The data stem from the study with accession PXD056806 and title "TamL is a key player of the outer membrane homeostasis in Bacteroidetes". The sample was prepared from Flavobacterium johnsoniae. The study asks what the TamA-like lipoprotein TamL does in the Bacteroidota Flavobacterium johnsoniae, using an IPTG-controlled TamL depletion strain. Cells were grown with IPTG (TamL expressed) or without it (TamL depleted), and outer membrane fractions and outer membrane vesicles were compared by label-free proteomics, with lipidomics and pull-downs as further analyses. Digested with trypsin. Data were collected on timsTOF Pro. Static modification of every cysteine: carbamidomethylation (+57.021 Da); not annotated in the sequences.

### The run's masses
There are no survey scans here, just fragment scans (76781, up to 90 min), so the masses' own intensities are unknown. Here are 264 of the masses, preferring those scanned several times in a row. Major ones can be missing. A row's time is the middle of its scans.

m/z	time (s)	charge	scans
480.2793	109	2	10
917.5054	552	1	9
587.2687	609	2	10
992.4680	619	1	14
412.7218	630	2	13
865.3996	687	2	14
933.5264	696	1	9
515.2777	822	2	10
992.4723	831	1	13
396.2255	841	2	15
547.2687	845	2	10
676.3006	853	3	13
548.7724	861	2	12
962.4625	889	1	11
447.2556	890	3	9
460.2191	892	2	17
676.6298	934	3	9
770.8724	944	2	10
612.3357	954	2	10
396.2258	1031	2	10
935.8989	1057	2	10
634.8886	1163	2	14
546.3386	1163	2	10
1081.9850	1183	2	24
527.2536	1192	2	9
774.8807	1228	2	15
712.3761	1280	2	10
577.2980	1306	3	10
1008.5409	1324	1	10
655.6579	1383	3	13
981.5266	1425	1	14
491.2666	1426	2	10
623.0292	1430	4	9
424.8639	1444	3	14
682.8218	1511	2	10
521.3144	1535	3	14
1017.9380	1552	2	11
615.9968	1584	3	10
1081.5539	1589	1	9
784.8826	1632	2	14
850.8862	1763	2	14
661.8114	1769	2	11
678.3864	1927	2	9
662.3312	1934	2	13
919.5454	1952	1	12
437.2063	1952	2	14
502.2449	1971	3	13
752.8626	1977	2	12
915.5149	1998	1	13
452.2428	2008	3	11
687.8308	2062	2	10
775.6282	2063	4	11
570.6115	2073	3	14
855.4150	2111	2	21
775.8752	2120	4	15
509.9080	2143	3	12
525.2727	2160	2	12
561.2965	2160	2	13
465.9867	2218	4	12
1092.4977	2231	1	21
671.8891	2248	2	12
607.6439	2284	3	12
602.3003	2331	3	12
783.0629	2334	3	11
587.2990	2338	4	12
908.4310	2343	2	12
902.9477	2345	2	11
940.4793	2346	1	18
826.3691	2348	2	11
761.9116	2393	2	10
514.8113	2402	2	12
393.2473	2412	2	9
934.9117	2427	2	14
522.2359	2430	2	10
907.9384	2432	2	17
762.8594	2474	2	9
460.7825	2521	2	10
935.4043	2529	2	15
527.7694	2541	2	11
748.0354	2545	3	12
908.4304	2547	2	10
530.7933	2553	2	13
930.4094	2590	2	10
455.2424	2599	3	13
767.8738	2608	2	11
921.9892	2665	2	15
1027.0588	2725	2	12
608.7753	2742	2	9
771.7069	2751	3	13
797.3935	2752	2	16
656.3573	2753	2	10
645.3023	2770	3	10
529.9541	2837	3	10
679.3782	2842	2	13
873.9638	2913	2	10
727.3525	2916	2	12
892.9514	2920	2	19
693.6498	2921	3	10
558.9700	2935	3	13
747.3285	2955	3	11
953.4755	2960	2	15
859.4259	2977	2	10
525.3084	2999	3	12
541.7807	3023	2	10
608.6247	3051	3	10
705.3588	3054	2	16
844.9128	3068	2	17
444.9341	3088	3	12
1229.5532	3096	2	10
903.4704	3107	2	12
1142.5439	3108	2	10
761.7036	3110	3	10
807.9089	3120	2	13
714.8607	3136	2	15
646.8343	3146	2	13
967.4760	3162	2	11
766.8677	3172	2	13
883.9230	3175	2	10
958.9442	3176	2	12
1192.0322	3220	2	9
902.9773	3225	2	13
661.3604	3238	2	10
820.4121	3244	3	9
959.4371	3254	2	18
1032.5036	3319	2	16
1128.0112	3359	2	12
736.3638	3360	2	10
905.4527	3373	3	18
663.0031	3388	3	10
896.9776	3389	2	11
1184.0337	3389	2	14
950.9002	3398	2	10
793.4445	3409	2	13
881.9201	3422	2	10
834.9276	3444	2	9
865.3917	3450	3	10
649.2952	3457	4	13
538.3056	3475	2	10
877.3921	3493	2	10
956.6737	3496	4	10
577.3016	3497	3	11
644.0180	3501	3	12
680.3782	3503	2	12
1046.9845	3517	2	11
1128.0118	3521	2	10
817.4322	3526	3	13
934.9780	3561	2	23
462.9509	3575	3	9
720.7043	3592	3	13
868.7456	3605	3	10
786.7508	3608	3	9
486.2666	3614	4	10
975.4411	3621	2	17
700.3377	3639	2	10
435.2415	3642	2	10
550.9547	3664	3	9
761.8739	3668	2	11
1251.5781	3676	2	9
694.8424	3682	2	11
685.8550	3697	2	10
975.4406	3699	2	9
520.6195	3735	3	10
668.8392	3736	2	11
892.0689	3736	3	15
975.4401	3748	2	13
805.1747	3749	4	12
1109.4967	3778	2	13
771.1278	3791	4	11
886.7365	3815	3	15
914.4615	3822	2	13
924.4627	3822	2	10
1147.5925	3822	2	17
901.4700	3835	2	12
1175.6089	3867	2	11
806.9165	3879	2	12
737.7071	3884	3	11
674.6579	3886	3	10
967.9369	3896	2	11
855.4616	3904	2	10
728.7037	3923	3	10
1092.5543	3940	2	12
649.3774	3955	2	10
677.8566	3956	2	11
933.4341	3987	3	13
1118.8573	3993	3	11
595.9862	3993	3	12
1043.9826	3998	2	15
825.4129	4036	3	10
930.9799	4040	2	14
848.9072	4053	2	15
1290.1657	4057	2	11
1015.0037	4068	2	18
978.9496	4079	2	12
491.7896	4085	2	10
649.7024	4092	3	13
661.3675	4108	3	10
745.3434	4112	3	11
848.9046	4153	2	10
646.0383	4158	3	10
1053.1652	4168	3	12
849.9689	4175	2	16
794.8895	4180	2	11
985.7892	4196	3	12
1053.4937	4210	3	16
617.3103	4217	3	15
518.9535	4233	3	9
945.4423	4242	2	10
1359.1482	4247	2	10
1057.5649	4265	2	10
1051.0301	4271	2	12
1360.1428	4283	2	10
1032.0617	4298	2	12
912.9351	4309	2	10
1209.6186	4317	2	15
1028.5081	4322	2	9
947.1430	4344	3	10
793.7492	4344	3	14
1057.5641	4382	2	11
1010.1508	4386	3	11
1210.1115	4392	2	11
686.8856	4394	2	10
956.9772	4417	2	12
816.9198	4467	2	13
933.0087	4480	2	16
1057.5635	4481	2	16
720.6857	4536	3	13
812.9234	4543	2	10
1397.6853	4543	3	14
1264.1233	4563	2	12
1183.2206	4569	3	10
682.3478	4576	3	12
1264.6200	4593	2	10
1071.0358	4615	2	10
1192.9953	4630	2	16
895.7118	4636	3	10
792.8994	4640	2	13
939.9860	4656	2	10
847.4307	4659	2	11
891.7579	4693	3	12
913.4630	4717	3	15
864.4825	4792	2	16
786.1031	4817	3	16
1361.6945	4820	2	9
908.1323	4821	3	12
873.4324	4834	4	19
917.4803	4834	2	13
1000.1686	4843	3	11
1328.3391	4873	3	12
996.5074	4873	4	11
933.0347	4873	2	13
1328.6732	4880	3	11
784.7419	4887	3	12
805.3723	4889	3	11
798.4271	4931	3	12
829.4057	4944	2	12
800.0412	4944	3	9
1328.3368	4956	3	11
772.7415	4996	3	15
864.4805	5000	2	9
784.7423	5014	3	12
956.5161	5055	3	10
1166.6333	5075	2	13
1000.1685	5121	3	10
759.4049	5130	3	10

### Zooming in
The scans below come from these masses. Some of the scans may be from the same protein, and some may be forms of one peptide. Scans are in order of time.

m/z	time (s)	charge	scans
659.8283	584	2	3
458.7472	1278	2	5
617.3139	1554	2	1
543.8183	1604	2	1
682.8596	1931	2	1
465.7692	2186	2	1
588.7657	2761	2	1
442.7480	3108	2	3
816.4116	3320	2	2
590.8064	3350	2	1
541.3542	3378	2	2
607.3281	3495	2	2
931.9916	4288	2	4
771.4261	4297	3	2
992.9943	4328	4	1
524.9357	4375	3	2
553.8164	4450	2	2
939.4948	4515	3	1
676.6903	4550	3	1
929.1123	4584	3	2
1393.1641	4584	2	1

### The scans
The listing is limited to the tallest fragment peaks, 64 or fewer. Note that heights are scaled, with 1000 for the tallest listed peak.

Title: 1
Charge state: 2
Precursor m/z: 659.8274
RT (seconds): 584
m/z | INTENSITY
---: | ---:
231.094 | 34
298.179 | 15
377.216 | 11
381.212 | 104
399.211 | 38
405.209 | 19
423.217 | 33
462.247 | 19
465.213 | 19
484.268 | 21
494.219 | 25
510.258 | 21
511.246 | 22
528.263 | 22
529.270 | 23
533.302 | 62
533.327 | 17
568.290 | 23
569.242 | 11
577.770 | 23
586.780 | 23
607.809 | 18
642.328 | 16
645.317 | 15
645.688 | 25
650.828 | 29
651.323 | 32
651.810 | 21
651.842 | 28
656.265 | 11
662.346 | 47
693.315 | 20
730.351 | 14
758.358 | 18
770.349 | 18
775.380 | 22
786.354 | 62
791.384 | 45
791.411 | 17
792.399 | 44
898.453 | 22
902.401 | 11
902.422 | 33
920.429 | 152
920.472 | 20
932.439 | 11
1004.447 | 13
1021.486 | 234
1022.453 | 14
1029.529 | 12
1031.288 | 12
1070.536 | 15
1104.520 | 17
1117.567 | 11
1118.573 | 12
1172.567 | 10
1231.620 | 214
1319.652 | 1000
Matches: {"SPLTEEEKNSGK": 0.99}
Explained peaks:
b3	298.179
b4-H2O	381.212
y4	405.209
b5-H2O	510.258
y9²⁺	511.246
b5	528.263
y5	533.302
b11-H2O²⁺	577.770
b11²⁺	586.780
y11-NH3²⁺	607.809
y6-NH3	645.317
p-H2O²⁺	650.828
p-NH3²⁺	651.323
y6	662.346
a7	758.358
b7	786.354
y7	791.384
y8-H2O	902.422
y8	920.429
y9-NH3	1004.447
y9	1021.486
y11	1231.620

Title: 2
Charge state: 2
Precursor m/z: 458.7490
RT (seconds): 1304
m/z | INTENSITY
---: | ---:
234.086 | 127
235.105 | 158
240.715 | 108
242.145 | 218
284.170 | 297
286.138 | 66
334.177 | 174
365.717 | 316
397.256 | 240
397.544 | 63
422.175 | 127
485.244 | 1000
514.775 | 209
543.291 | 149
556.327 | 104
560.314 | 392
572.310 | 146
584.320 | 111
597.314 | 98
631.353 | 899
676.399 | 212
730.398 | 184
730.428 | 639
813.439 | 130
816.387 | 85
Matches: {"DAVAYLHK": 0.99}
Explained peaks:
int AY	235.105
y2	284.170
b3	286.138
int VAY	334.177
y6²⁺	365.717
y3	397.256
int AYLH	485.244
y4-NH3	543.291
y4	560.314
y5	631.353
y6	730.428

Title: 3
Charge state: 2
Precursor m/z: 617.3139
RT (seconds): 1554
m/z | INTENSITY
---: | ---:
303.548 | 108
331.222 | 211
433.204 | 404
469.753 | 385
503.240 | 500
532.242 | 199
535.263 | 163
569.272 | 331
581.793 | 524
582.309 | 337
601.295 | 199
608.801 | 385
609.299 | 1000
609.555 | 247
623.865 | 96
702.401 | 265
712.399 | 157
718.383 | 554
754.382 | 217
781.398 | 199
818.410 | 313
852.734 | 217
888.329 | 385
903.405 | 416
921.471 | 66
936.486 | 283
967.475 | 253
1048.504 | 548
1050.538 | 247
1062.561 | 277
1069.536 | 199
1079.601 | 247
Matches: {"APESFEIERR": 0.90}
Explained peaks:
y2	331.222
b5	532.242
y9²⁺	581.793
p-NH3²⁺	608.801
y5	702.401
b8	903.405
y7	936.486
y8-NH3	1048.504

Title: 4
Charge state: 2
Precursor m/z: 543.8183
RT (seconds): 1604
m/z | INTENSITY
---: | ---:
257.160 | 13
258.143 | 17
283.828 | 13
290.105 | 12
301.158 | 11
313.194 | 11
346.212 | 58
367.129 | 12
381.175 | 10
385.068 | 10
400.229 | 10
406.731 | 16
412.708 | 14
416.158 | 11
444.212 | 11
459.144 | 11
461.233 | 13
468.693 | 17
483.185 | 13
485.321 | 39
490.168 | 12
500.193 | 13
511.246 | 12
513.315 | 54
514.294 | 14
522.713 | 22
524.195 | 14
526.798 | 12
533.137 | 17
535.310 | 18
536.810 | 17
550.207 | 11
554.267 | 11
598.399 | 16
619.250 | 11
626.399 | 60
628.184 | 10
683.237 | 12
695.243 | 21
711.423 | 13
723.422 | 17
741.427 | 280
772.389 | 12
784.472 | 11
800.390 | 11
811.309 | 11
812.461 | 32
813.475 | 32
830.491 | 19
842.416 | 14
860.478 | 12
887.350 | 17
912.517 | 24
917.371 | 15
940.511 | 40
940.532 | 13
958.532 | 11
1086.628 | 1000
Matches: {"RGVSLLDAQK": 0.99}
Explained peaks:
b5²⁺	257.160
y2-NH3	258.143
b3	313.194
y3	346.212
b4	400.229
b8²⁺	406.731
y4-NH3	444.212
y4	461.233
a5	485.321
b5	513.315
p-NH3²⁺	535.310
a6	598.399
b6	626.399
b7-H2O	723.422
b7	741.427
b8	812.461
y9-H2O	912.517
b9	940.511
p	1086.628

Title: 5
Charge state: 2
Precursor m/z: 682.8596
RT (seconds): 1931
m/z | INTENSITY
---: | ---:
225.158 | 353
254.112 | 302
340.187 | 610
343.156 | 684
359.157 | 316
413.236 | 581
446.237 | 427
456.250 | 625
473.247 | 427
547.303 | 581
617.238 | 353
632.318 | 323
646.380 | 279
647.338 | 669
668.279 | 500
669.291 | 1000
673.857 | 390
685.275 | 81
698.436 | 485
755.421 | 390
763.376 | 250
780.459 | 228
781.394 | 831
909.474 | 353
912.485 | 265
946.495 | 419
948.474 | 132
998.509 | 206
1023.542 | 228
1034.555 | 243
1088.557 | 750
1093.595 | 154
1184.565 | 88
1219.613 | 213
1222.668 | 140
Matches: {"AAEALKLTSSDMK": 0.90}
Explained peaks:
b3-H2O	254.112
b4	343.156
y8-H2O²⁺	446.237
b5	456.250
y10²⁺	547.303
y12²⁺	647.338
y6	668.279
p-H2O²⁺	673.857
y7-H2O	763.376
b8-H2O	780.459
y8	909.474
y10	1093.595

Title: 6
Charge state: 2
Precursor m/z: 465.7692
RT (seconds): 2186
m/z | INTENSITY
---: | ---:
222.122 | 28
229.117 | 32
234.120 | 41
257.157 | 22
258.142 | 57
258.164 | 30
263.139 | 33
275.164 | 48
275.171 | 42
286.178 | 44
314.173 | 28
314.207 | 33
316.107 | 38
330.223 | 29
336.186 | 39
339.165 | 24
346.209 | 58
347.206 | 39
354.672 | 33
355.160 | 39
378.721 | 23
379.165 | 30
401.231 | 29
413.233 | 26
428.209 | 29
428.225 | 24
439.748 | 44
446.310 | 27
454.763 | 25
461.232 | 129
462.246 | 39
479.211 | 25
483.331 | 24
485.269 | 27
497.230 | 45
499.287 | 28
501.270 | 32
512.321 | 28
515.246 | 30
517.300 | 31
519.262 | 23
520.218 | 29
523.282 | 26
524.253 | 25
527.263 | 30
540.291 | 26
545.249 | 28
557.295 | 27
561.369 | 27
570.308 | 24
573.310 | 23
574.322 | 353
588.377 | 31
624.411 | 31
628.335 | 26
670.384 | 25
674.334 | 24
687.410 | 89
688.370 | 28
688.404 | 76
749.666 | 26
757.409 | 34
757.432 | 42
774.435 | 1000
Matches: {"GVSLLDAQK": 0.99}
Explained peaks:
int LD	229.117
y2-NH3	258.142
y2	275.171
int SLL	314.207
y3	346.209
y7-H2O²⁺	378.721
y4	461.232
y5-NH3	557.295
y5	574.322
y6-NH3	670.384
y6	687.410
y7-NH3	757.409
y7	774.435

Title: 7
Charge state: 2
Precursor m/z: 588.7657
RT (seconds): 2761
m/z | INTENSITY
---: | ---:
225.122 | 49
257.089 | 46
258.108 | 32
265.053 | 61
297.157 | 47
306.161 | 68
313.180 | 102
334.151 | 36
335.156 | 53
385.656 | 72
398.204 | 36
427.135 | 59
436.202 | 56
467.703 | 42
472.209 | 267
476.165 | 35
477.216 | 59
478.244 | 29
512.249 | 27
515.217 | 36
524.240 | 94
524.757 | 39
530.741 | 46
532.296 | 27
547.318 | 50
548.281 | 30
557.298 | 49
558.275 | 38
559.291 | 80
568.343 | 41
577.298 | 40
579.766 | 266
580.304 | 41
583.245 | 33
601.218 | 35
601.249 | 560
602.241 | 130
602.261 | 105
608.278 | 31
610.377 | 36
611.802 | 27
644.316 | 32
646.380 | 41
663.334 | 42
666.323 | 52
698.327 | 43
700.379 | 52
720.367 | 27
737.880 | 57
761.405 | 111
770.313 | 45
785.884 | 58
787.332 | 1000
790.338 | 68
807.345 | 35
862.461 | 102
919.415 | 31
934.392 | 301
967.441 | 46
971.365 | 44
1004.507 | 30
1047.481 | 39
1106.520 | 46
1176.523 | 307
Matches: {"ELFWECHR": 0.99}
Explained peaks:
b2-H2O	225.122
y5-NH3²⁺	385.656
y6²⁺	467.703
y3	472.209
y7²⁺	524.240
b4-H2O	558.275
p-H2O²⁺	579.766
y4-H2O	583.245
y4	601.249
y5-NH3	770.313
y5	787.332
y6	934.392
y7	1047.481
p	1176.523

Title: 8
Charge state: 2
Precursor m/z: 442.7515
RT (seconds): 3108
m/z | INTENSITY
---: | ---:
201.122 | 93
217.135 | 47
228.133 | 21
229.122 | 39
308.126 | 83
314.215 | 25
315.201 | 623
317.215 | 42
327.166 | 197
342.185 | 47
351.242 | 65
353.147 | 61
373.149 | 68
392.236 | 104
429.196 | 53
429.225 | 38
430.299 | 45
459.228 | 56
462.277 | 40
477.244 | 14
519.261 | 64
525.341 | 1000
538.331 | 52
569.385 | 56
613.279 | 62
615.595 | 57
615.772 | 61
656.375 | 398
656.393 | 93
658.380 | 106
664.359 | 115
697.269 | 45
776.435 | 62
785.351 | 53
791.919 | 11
Matches: {"DLMPIPAK": 0.90}
Explained peaks:
a2	201.122
b2	229.122
y3	315.201
int LMP	342.185
y5	525.341
y6	656.375

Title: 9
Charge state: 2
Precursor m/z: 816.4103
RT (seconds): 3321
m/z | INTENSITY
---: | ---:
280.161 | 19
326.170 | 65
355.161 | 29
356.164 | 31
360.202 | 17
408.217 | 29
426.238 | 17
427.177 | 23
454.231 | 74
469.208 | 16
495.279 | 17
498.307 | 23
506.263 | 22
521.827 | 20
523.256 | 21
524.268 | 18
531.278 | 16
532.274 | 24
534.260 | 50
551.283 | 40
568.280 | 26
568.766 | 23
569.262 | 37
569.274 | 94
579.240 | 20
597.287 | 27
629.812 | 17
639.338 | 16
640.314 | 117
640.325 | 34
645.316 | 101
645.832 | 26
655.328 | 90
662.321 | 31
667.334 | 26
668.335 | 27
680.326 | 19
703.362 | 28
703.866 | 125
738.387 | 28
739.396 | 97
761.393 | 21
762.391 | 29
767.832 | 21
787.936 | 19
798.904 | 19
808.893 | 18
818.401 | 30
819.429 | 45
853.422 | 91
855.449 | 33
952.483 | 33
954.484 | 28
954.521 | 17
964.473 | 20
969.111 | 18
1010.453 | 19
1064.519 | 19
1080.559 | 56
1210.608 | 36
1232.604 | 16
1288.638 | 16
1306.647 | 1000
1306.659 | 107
Matches: {"EPVPEQVNVAYGAMK": 0.99}
Explained peaks:
b3	326.170
int PEQ	355.161
int VPEQ	454.231
y10-NH3²⁺	532.274
b5-H2O	534.260
int PVPEQ	551.283
y5	569.274
y6	640.314
y12-NH3²⁺	645.316
b6-H2O	662.321
b6	680.326
y13²⁺	703.362
b7-H2O	761.393
y8	853.422
y9	952.483
y10	1080.559
y12-H2O	1288.638
y12	1306.647

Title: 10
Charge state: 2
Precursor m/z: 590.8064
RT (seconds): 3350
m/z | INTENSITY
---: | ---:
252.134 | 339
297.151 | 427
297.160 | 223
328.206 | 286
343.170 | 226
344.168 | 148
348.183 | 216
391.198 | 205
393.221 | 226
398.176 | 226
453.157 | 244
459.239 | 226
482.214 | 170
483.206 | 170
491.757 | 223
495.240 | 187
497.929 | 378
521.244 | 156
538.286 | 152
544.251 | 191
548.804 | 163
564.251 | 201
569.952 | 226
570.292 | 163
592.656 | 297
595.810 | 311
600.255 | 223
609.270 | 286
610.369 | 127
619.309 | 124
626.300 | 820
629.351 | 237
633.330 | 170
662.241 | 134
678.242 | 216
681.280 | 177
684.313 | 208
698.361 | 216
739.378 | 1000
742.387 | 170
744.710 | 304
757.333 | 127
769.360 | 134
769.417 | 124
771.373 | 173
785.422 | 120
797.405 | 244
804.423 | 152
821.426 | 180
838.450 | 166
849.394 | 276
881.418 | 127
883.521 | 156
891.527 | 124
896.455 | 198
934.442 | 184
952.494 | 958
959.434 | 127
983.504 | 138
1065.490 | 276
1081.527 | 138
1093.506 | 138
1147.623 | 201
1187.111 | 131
Matches: {"VENVLMFNSK": 0.99}
Explained peaks:
y3	348.183
b5-NH3	538.286
y5-NH3	609.270
y5	626.300
y6	739.378
y7-NH3	821.426
y7	838.450
y8	952.494
y9	1081.527

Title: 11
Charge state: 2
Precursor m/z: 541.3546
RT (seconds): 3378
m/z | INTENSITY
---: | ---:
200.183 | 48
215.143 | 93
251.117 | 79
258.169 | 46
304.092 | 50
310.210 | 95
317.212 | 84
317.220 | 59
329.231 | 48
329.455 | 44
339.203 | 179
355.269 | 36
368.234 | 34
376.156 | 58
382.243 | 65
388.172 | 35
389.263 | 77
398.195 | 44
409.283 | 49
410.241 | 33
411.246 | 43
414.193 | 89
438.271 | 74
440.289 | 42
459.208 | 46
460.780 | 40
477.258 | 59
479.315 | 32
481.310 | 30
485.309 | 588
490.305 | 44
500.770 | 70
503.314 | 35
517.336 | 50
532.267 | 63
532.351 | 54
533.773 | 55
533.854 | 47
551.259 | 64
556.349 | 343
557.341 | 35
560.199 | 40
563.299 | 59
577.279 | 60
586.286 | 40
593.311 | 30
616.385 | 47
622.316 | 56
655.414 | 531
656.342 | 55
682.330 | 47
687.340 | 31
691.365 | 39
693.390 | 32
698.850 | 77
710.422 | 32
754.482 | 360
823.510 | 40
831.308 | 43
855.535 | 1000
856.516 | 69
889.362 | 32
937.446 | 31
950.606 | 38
Matches: {"LITVVAPAVAK": 0.99}
Explained peaks:
b3-H2O	310.210
y3	317.220
int VAPA	339.203
b4-H2O	409.283
y5	485.309
p-H2O²⁺	532.351
y6	556.349
y7	655.414
y8	754.482
y9	855.535
y10-H2O	950.606

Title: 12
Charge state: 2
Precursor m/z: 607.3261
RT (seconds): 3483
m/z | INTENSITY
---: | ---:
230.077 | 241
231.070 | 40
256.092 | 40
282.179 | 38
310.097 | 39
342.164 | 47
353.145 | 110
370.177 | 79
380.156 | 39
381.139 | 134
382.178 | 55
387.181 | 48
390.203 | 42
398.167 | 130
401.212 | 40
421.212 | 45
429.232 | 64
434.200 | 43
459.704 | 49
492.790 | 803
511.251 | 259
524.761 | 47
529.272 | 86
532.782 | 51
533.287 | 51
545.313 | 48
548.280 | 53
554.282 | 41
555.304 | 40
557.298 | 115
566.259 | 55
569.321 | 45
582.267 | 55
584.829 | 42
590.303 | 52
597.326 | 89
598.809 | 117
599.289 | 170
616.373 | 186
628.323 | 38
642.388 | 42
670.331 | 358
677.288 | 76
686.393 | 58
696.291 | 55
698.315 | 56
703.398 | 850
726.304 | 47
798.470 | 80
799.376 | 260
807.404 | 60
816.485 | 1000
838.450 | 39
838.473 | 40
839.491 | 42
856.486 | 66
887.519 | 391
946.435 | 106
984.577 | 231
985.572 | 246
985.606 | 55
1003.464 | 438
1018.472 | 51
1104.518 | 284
Matches: {"DNPALSDLQLK": 0.99}
Explained peaks:
b2	230.077
int PAL	282.179
b4-H2O	380.156
b4-NH3	381.139
b4	398.167
int LSDL	429.232
y9²⁺	492.790
b5	511.251
int PALSDL	597.326
p-NH3²⁺	598.809
y5	616.373
y6	703.398
y7-H2O	798.470
y7	816.485
y8	887.519
y9	984.577

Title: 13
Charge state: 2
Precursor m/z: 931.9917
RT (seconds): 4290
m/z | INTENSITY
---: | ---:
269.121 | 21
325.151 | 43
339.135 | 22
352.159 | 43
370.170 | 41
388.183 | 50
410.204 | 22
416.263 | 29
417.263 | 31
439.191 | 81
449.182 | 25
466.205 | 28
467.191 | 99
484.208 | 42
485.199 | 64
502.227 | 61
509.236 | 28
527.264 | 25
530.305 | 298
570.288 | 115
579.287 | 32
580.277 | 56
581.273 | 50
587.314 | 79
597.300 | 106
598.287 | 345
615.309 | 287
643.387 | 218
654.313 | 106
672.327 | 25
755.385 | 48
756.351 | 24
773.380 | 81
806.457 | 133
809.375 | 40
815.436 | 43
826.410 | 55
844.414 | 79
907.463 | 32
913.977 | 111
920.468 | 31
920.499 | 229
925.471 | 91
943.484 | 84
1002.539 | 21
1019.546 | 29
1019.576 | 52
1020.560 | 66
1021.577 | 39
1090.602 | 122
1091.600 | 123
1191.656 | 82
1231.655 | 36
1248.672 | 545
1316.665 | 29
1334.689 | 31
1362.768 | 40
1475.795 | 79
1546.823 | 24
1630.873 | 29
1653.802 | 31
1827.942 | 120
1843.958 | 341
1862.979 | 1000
Matches: {"GASTANIGTAVNYINQIR": 0.99}
Explained peaks:
b5-H2O	370.170
b5	388.183
y3	416.263
b6-H2O	484.208
b6-NH3	485.199
b6	502.227
y4	530.305
y10-H2O²⁺	587.314
b7-H2O	597.300
b7-NH3	598.287
b7	615.309
y5	643.387
b8-H2O	654.313
b8	672.327
b9-NH3	756.351
b9	773.380
y6	806.457
y15-H2O²⁺	815.436
b10-H2O	826.410
b10	844.414
y7	920.499
b11-H2O	925.471
b11	943.484
y8-NH3	1002.539
y8	1019.576
y9	1090.602
y9+i	1091.600
y10	1191.656
y11-NH3	1231.655
y11	1248.672
b14-NH3	1316.665
y13	1475.795
y14	1546.823
y15-NH3	1630.873
p	1862.979

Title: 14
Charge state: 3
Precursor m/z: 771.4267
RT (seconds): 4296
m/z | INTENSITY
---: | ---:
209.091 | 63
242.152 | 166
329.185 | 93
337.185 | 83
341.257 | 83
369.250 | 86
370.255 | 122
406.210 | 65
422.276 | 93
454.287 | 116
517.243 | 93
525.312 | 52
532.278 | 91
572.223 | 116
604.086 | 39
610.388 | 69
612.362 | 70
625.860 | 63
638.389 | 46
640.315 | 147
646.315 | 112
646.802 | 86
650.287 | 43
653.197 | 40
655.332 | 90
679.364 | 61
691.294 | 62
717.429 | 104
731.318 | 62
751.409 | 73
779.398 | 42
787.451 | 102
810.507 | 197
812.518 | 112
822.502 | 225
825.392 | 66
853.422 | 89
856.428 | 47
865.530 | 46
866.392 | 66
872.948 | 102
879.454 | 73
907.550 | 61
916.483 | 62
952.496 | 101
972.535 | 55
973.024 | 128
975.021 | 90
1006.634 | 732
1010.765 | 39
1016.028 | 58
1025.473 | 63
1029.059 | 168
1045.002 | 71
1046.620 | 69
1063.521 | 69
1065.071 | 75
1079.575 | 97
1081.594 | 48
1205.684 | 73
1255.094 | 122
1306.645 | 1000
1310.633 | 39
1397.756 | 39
Relative to scan 9, the neutral mass is about 680.45 Da heavier. Shared peaks include that scan's y6, y8, y9 and y12. Moved by the same mass: that scan's b3 to 1006.634 (b10 here).
Matches: {"ALAILAKEPVPEQVNVAYGAMK": 0.90}
Explained peaks:
int AKE	329.185
a4	341.257
b4	369.250
y4	406.210
b9²⁺	454.287
y6	640.315
b15²⁺	787.451
b8	810.507
y8	853.422
b9	907.550
y9	952.496
y18²⁺	972.535
b10	1006.634
y19²⁺	1029.059
y10-NH3	1063.521
y12	1306.645

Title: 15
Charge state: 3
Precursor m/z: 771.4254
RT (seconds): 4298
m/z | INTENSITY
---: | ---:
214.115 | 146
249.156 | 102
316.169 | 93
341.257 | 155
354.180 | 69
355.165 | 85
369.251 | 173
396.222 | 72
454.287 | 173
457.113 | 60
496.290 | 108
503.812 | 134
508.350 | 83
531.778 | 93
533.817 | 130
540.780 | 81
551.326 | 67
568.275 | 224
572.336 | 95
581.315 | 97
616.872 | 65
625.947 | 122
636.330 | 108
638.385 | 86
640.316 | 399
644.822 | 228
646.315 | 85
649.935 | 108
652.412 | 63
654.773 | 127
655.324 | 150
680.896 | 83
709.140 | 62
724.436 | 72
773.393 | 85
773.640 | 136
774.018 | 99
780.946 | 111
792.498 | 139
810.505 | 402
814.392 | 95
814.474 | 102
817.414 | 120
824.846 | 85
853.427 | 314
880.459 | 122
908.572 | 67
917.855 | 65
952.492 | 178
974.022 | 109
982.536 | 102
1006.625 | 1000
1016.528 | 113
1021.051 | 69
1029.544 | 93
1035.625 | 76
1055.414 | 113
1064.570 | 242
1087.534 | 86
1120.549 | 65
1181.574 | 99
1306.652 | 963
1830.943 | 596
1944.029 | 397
The same precursor as scan 14 and at about the same time. Recurring here: that scan's b4, b8, b9²⁺, b10, y6, y8, y9 and y12.
Matches: {"ALAILAKEPVPEQVNVAYGAMK": 0.99}
Explained peaks:
a4	341.257
int PEQ	355.165
b4	369.251
b9²⁺	454.287
b10²⁺	503.812
y10²⁺	540.780
int PEQVN	568.275
b12²⁺	616.872
y6	640.316
y12-H2O²⁺	644.822
b13²⁺	680.896
b8-H2O	792.498
b8	810.505
y8	853.427
y16²⁺	880.459
y9	952.492
b19-NH3²⁺	974.022
b19²⁺	982.536
b10	1006.625
y20²⁺	1064.570
y12	1306.652
y17	1830.943
y18	1944.029

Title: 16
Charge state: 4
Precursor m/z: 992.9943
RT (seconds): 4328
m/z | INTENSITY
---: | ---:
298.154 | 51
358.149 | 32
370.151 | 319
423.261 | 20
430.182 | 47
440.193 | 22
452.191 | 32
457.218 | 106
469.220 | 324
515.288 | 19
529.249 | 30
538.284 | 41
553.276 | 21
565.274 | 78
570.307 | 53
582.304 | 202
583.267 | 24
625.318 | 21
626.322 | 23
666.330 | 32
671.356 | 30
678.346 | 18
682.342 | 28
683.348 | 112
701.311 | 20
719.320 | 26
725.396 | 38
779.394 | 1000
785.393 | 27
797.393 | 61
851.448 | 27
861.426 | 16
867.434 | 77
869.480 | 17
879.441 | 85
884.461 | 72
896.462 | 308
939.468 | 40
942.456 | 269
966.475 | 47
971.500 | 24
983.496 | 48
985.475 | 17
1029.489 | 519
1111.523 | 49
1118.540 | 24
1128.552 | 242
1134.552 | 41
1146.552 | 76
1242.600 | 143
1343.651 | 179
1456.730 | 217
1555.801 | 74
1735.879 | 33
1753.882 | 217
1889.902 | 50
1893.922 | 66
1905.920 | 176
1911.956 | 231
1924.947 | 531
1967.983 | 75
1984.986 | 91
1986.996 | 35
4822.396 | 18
Matches: unidentified

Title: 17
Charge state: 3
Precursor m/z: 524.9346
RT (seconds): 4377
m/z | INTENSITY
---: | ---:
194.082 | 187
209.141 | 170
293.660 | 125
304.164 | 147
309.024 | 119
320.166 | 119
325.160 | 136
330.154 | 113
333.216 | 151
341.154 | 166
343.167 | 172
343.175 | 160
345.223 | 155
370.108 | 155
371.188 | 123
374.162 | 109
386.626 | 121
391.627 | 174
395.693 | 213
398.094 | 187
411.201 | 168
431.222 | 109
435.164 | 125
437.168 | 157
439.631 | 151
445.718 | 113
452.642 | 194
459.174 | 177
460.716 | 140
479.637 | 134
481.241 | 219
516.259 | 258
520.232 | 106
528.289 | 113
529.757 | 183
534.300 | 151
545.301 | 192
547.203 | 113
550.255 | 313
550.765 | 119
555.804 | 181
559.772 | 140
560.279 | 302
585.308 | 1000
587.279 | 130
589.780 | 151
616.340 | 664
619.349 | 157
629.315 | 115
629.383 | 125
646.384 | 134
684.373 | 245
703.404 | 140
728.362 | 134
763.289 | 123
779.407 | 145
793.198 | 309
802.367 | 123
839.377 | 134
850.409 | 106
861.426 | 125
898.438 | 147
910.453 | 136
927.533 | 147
Matches: {"ISDAYLMYAEAAVR": 0.90}
Explained peaks:
y3	345.223
y5	545.301
b5	550.255
y6	616.340
y11²⁺	629.315
y7	779.407
y8	910.453

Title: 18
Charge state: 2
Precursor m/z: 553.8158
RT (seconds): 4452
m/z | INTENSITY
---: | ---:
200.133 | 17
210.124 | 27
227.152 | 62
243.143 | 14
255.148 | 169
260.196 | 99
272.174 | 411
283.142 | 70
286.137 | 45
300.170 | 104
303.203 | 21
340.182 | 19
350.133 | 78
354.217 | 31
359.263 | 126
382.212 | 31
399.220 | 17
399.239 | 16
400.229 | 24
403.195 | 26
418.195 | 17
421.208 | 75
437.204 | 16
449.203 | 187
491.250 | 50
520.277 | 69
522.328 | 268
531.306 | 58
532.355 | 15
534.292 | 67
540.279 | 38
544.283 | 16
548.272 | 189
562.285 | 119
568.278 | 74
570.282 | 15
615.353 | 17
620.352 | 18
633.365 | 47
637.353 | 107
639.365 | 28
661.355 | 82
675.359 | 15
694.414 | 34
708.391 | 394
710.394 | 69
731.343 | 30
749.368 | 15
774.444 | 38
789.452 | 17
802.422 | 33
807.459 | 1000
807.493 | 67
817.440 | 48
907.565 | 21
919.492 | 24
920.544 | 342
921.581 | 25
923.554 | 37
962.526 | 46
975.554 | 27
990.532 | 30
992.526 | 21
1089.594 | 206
Matches: {"WLVADYVLK": 0.99}
Explained peaks:
y2	260.196
a2	272.174
int VAD	286.137
b2	300.170
int ADY	350.133
y3	359.263
int LVAD	399.220
b3	399.239
int VADY	449.203
int DYVL	491.250
y4	522.328
y5	637.353
y6	708.391
y7-H2O	789.452
y7	807.459
y8	920.544

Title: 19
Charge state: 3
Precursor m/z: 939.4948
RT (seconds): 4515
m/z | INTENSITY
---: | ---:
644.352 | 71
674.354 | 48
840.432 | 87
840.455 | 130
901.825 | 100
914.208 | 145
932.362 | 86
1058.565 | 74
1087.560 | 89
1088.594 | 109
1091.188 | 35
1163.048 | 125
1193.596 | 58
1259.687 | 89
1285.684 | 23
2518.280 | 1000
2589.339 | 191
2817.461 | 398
Matches: {"NIAPTFGGINLEDIKAPESFEIERR": 0.60, "something else": 0.40}
Explained peaks:
b6	644.352
y18²⁺	1058.565
y22	2518.280
y23	2589.339

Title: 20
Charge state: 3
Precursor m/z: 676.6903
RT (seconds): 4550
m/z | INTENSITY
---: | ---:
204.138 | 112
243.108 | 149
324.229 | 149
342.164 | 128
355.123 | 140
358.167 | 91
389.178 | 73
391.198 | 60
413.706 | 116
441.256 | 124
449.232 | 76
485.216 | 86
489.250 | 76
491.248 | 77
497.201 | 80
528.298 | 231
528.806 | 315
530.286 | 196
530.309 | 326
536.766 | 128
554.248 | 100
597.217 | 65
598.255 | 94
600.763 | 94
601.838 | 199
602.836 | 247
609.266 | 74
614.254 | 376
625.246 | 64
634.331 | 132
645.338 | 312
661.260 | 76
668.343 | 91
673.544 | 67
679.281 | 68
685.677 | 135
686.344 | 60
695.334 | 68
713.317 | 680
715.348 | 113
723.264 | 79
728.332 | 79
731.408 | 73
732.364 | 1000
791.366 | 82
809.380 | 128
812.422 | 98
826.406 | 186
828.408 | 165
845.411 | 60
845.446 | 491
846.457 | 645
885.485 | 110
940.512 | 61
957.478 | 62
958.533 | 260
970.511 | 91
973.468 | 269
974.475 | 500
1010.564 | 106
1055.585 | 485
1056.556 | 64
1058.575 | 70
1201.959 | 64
Matches: {"NGAQNEVIFPIISDGNAIR": 0.99}
Explained peaks:
b3	243.108
int PII	324.229
y7-NH3²⁺	358.167
b5	485.216
y10²⁺	528.298
y5	530.309
b6-NH3	597.217
y11²⁺	601.838
b6	614.254
y6	645.338
b7	713.317
y7-NH3	715.348
y7	732.364
b8-NH3	809.380
b8	826.406
y8-NH3	828.408
y8	845.446
y9-H2O	940.512
y9	958.533
b9	973.468
y10	1055.585

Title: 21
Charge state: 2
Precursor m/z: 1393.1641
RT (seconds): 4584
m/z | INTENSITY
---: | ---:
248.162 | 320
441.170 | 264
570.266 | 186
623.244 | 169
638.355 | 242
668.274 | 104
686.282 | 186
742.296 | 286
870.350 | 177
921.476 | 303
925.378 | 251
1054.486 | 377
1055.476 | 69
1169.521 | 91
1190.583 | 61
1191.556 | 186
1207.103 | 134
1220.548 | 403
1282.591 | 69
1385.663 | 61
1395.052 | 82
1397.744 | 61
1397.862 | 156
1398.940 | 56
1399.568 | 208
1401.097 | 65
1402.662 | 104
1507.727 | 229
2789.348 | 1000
Matches: {"GTFYTDGQALDITNVSTFTDGYAVTK": 0.90}
Explained peaks:
y2	248.162
b5	570.266
y6	638.355
b7	742.296
b8	870.350
b10	1054.486
b11	1169.521
b12	1282.591
y13-NH3	1385.663
y13	1402.662

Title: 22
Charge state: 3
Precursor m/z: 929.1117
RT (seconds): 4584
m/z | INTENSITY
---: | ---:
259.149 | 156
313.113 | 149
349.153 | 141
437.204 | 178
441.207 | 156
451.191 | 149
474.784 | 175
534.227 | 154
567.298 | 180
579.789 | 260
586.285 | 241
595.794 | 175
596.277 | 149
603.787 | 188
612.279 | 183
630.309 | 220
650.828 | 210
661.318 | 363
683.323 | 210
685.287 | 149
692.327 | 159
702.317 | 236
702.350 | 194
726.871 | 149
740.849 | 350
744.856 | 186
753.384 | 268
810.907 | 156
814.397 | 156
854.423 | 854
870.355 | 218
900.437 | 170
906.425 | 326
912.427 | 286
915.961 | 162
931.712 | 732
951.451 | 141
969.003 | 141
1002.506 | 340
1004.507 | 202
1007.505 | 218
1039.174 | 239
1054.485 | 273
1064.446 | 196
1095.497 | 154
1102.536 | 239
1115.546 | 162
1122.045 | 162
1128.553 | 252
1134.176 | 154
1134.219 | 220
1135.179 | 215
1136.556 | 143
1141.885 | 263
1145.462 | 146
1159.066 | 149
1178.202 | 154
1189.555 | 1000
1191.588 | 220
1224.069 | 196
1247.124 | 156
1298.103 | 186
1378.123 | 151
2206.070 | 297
Matches: {"GTFYTDGQALDITNVSTFTDGYAVTK": 0.90}
Explained peaks:
int STFT	437.204
b4-H2O	451.191
y11-H2O²⁺	586.285
b6	685.287
y7	753.384
y8	854.423
b8	870.355
b10	1054.485
y10	1102.536
y22²⁺	1159.066
y11	1189.555

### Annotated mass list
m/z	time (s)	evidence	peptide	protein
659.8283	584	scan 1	SPLTEEEKNSGK	Quinol:cytochrome c oxidoreductase monoheme cytochrome subunit (A0A1M6RCA4)
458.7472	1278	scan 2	DAVAYLHK	Malate dehydrogenase (Oxaloacetate-decarboxylating) (NADP(+))., Phosphate acetyltransferase (A5FJD9)
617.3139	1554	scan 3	APESFEIERR	Malate dehydrogenase (Oxaloacetate-decarboxylating) (NADP(+))., Phosphate acetyltransferase (A5FJD9)
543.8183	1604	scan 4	RGVSLLDAQK	Malate dehydrogenase (Oxaloacetate-decarboxylating) (NADP(+))., Phosphate acetyltransferase (A5FJD9)
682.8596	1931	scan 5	AAEALKLTSSDMK	accA
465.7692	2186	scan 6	GVSLLDAQK	Malate dehydrogenase (Oxaloacetate-decarboxylating) (NADP(+))., Phosphate acetyltransferase (A5FJD9)
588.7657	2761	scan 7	ELFWECHR	RagB/SusD domain protein (A5FK32)
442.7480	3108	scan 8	DLMPIPAK	RagB/SusD domain protein (A5FK32)
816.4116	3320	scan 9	EPVPEQVNVAYGAMK	Malate dehydrogenase (Oxaloacetate-decarboxylating) (NADP(+))., Phosphate acetyltransferase (A5FJD9)
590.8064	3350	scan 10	VENVLMFNSK	Malate dehydrogenase (Oxaloacetate-decarboxylating) (NADP(+))., Phosphate acetyltransferase (A5FJD9)
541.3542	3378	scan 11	LITVVAPAVAK	Malate dehydrogenase (Oxaloacetate-decarboxylating) (NADP(+))., Phosphate acetyltransferase (A5FJD9)
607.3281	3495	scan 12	DNPALSDLQLK	Malate dehydrogenase (Oxaloacetate-decarboxylating) (NADP(+))., Phosphate acetyltransferase (A5FJD9)
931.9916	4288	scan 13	GASTANIGTAVNYINQIR	RagB/SusD domain protein (A5FK32)
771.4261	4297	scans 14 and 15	ALAILAKEPVPEQVNVAYGAMK	Malate dehydrogenase (Oxaloacetate-decarboxylating) (NADP(+))., Phosphate acetyltransferase (A5FJD9)
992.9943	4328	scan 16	unknown	-
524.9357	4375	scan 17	ISDAYLMYAEAAVR	RagB/SusD domain protein (A5FK32)
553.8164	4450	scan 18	WLVADYVLK	Quinol:cytochrome c oxidoreductase monoheme cytochrome subunit (A0A1M6RCA4)
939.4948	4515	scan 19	NIAPTFGGINLEDIKAPESFEIERR (uncertain)	Malate dehydrogenase (Oxaloacetate-decarboxylating) (NADP(+))., Phosphate acetyltransferase (A5FJD9), if the peptide is right
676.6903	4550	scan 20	NGAQNEVIFPIISDGNAIR	RagB/SusD domain protein (A5FK32)
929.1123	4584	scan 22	GTFYTDGQALDITNVSTFTDGYAVTK	RagB/SusD domain protein (A5FK32)
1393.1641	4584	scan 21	GTFYTDGQALDITNVSTFTDGYAVTK	RagB/SusD domain protein (A5FK32)

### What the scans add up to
- Scans 1 and 18: 2 peptides of Quinol:cytochrome c oxidoreductase monoheme cytochrome subunit (SAMN05444388_101277, A0A1M6RCA4). These scans cover residues 88-99 and 168-176 of its 181 residues.
- Scans 2, 3, 4, 6, 9, 10, 11, 12, 14 and 15: 9 peptides of Malate dehydrogenase (Oxaloacetate-decarboxylating) (NADP(+))., Phosphate acetyltransferase (Fjoh_1651, A5FJD9). These scans cover residues 141-150, 214-223, 229-239, 349-370, 387-397, 519-528 and 647-654 of its 763 residues. Scan 19 may belong here too.
- Scans 7, 8, 13, 17, 20, 21 and 22: 6 peptides of RagB/SusD domain protein (Fjoh_1406, A5FK32). These scans cover residues 294-312, 365-390, 416-447, 472-479 and 513-520 of its 534 residues.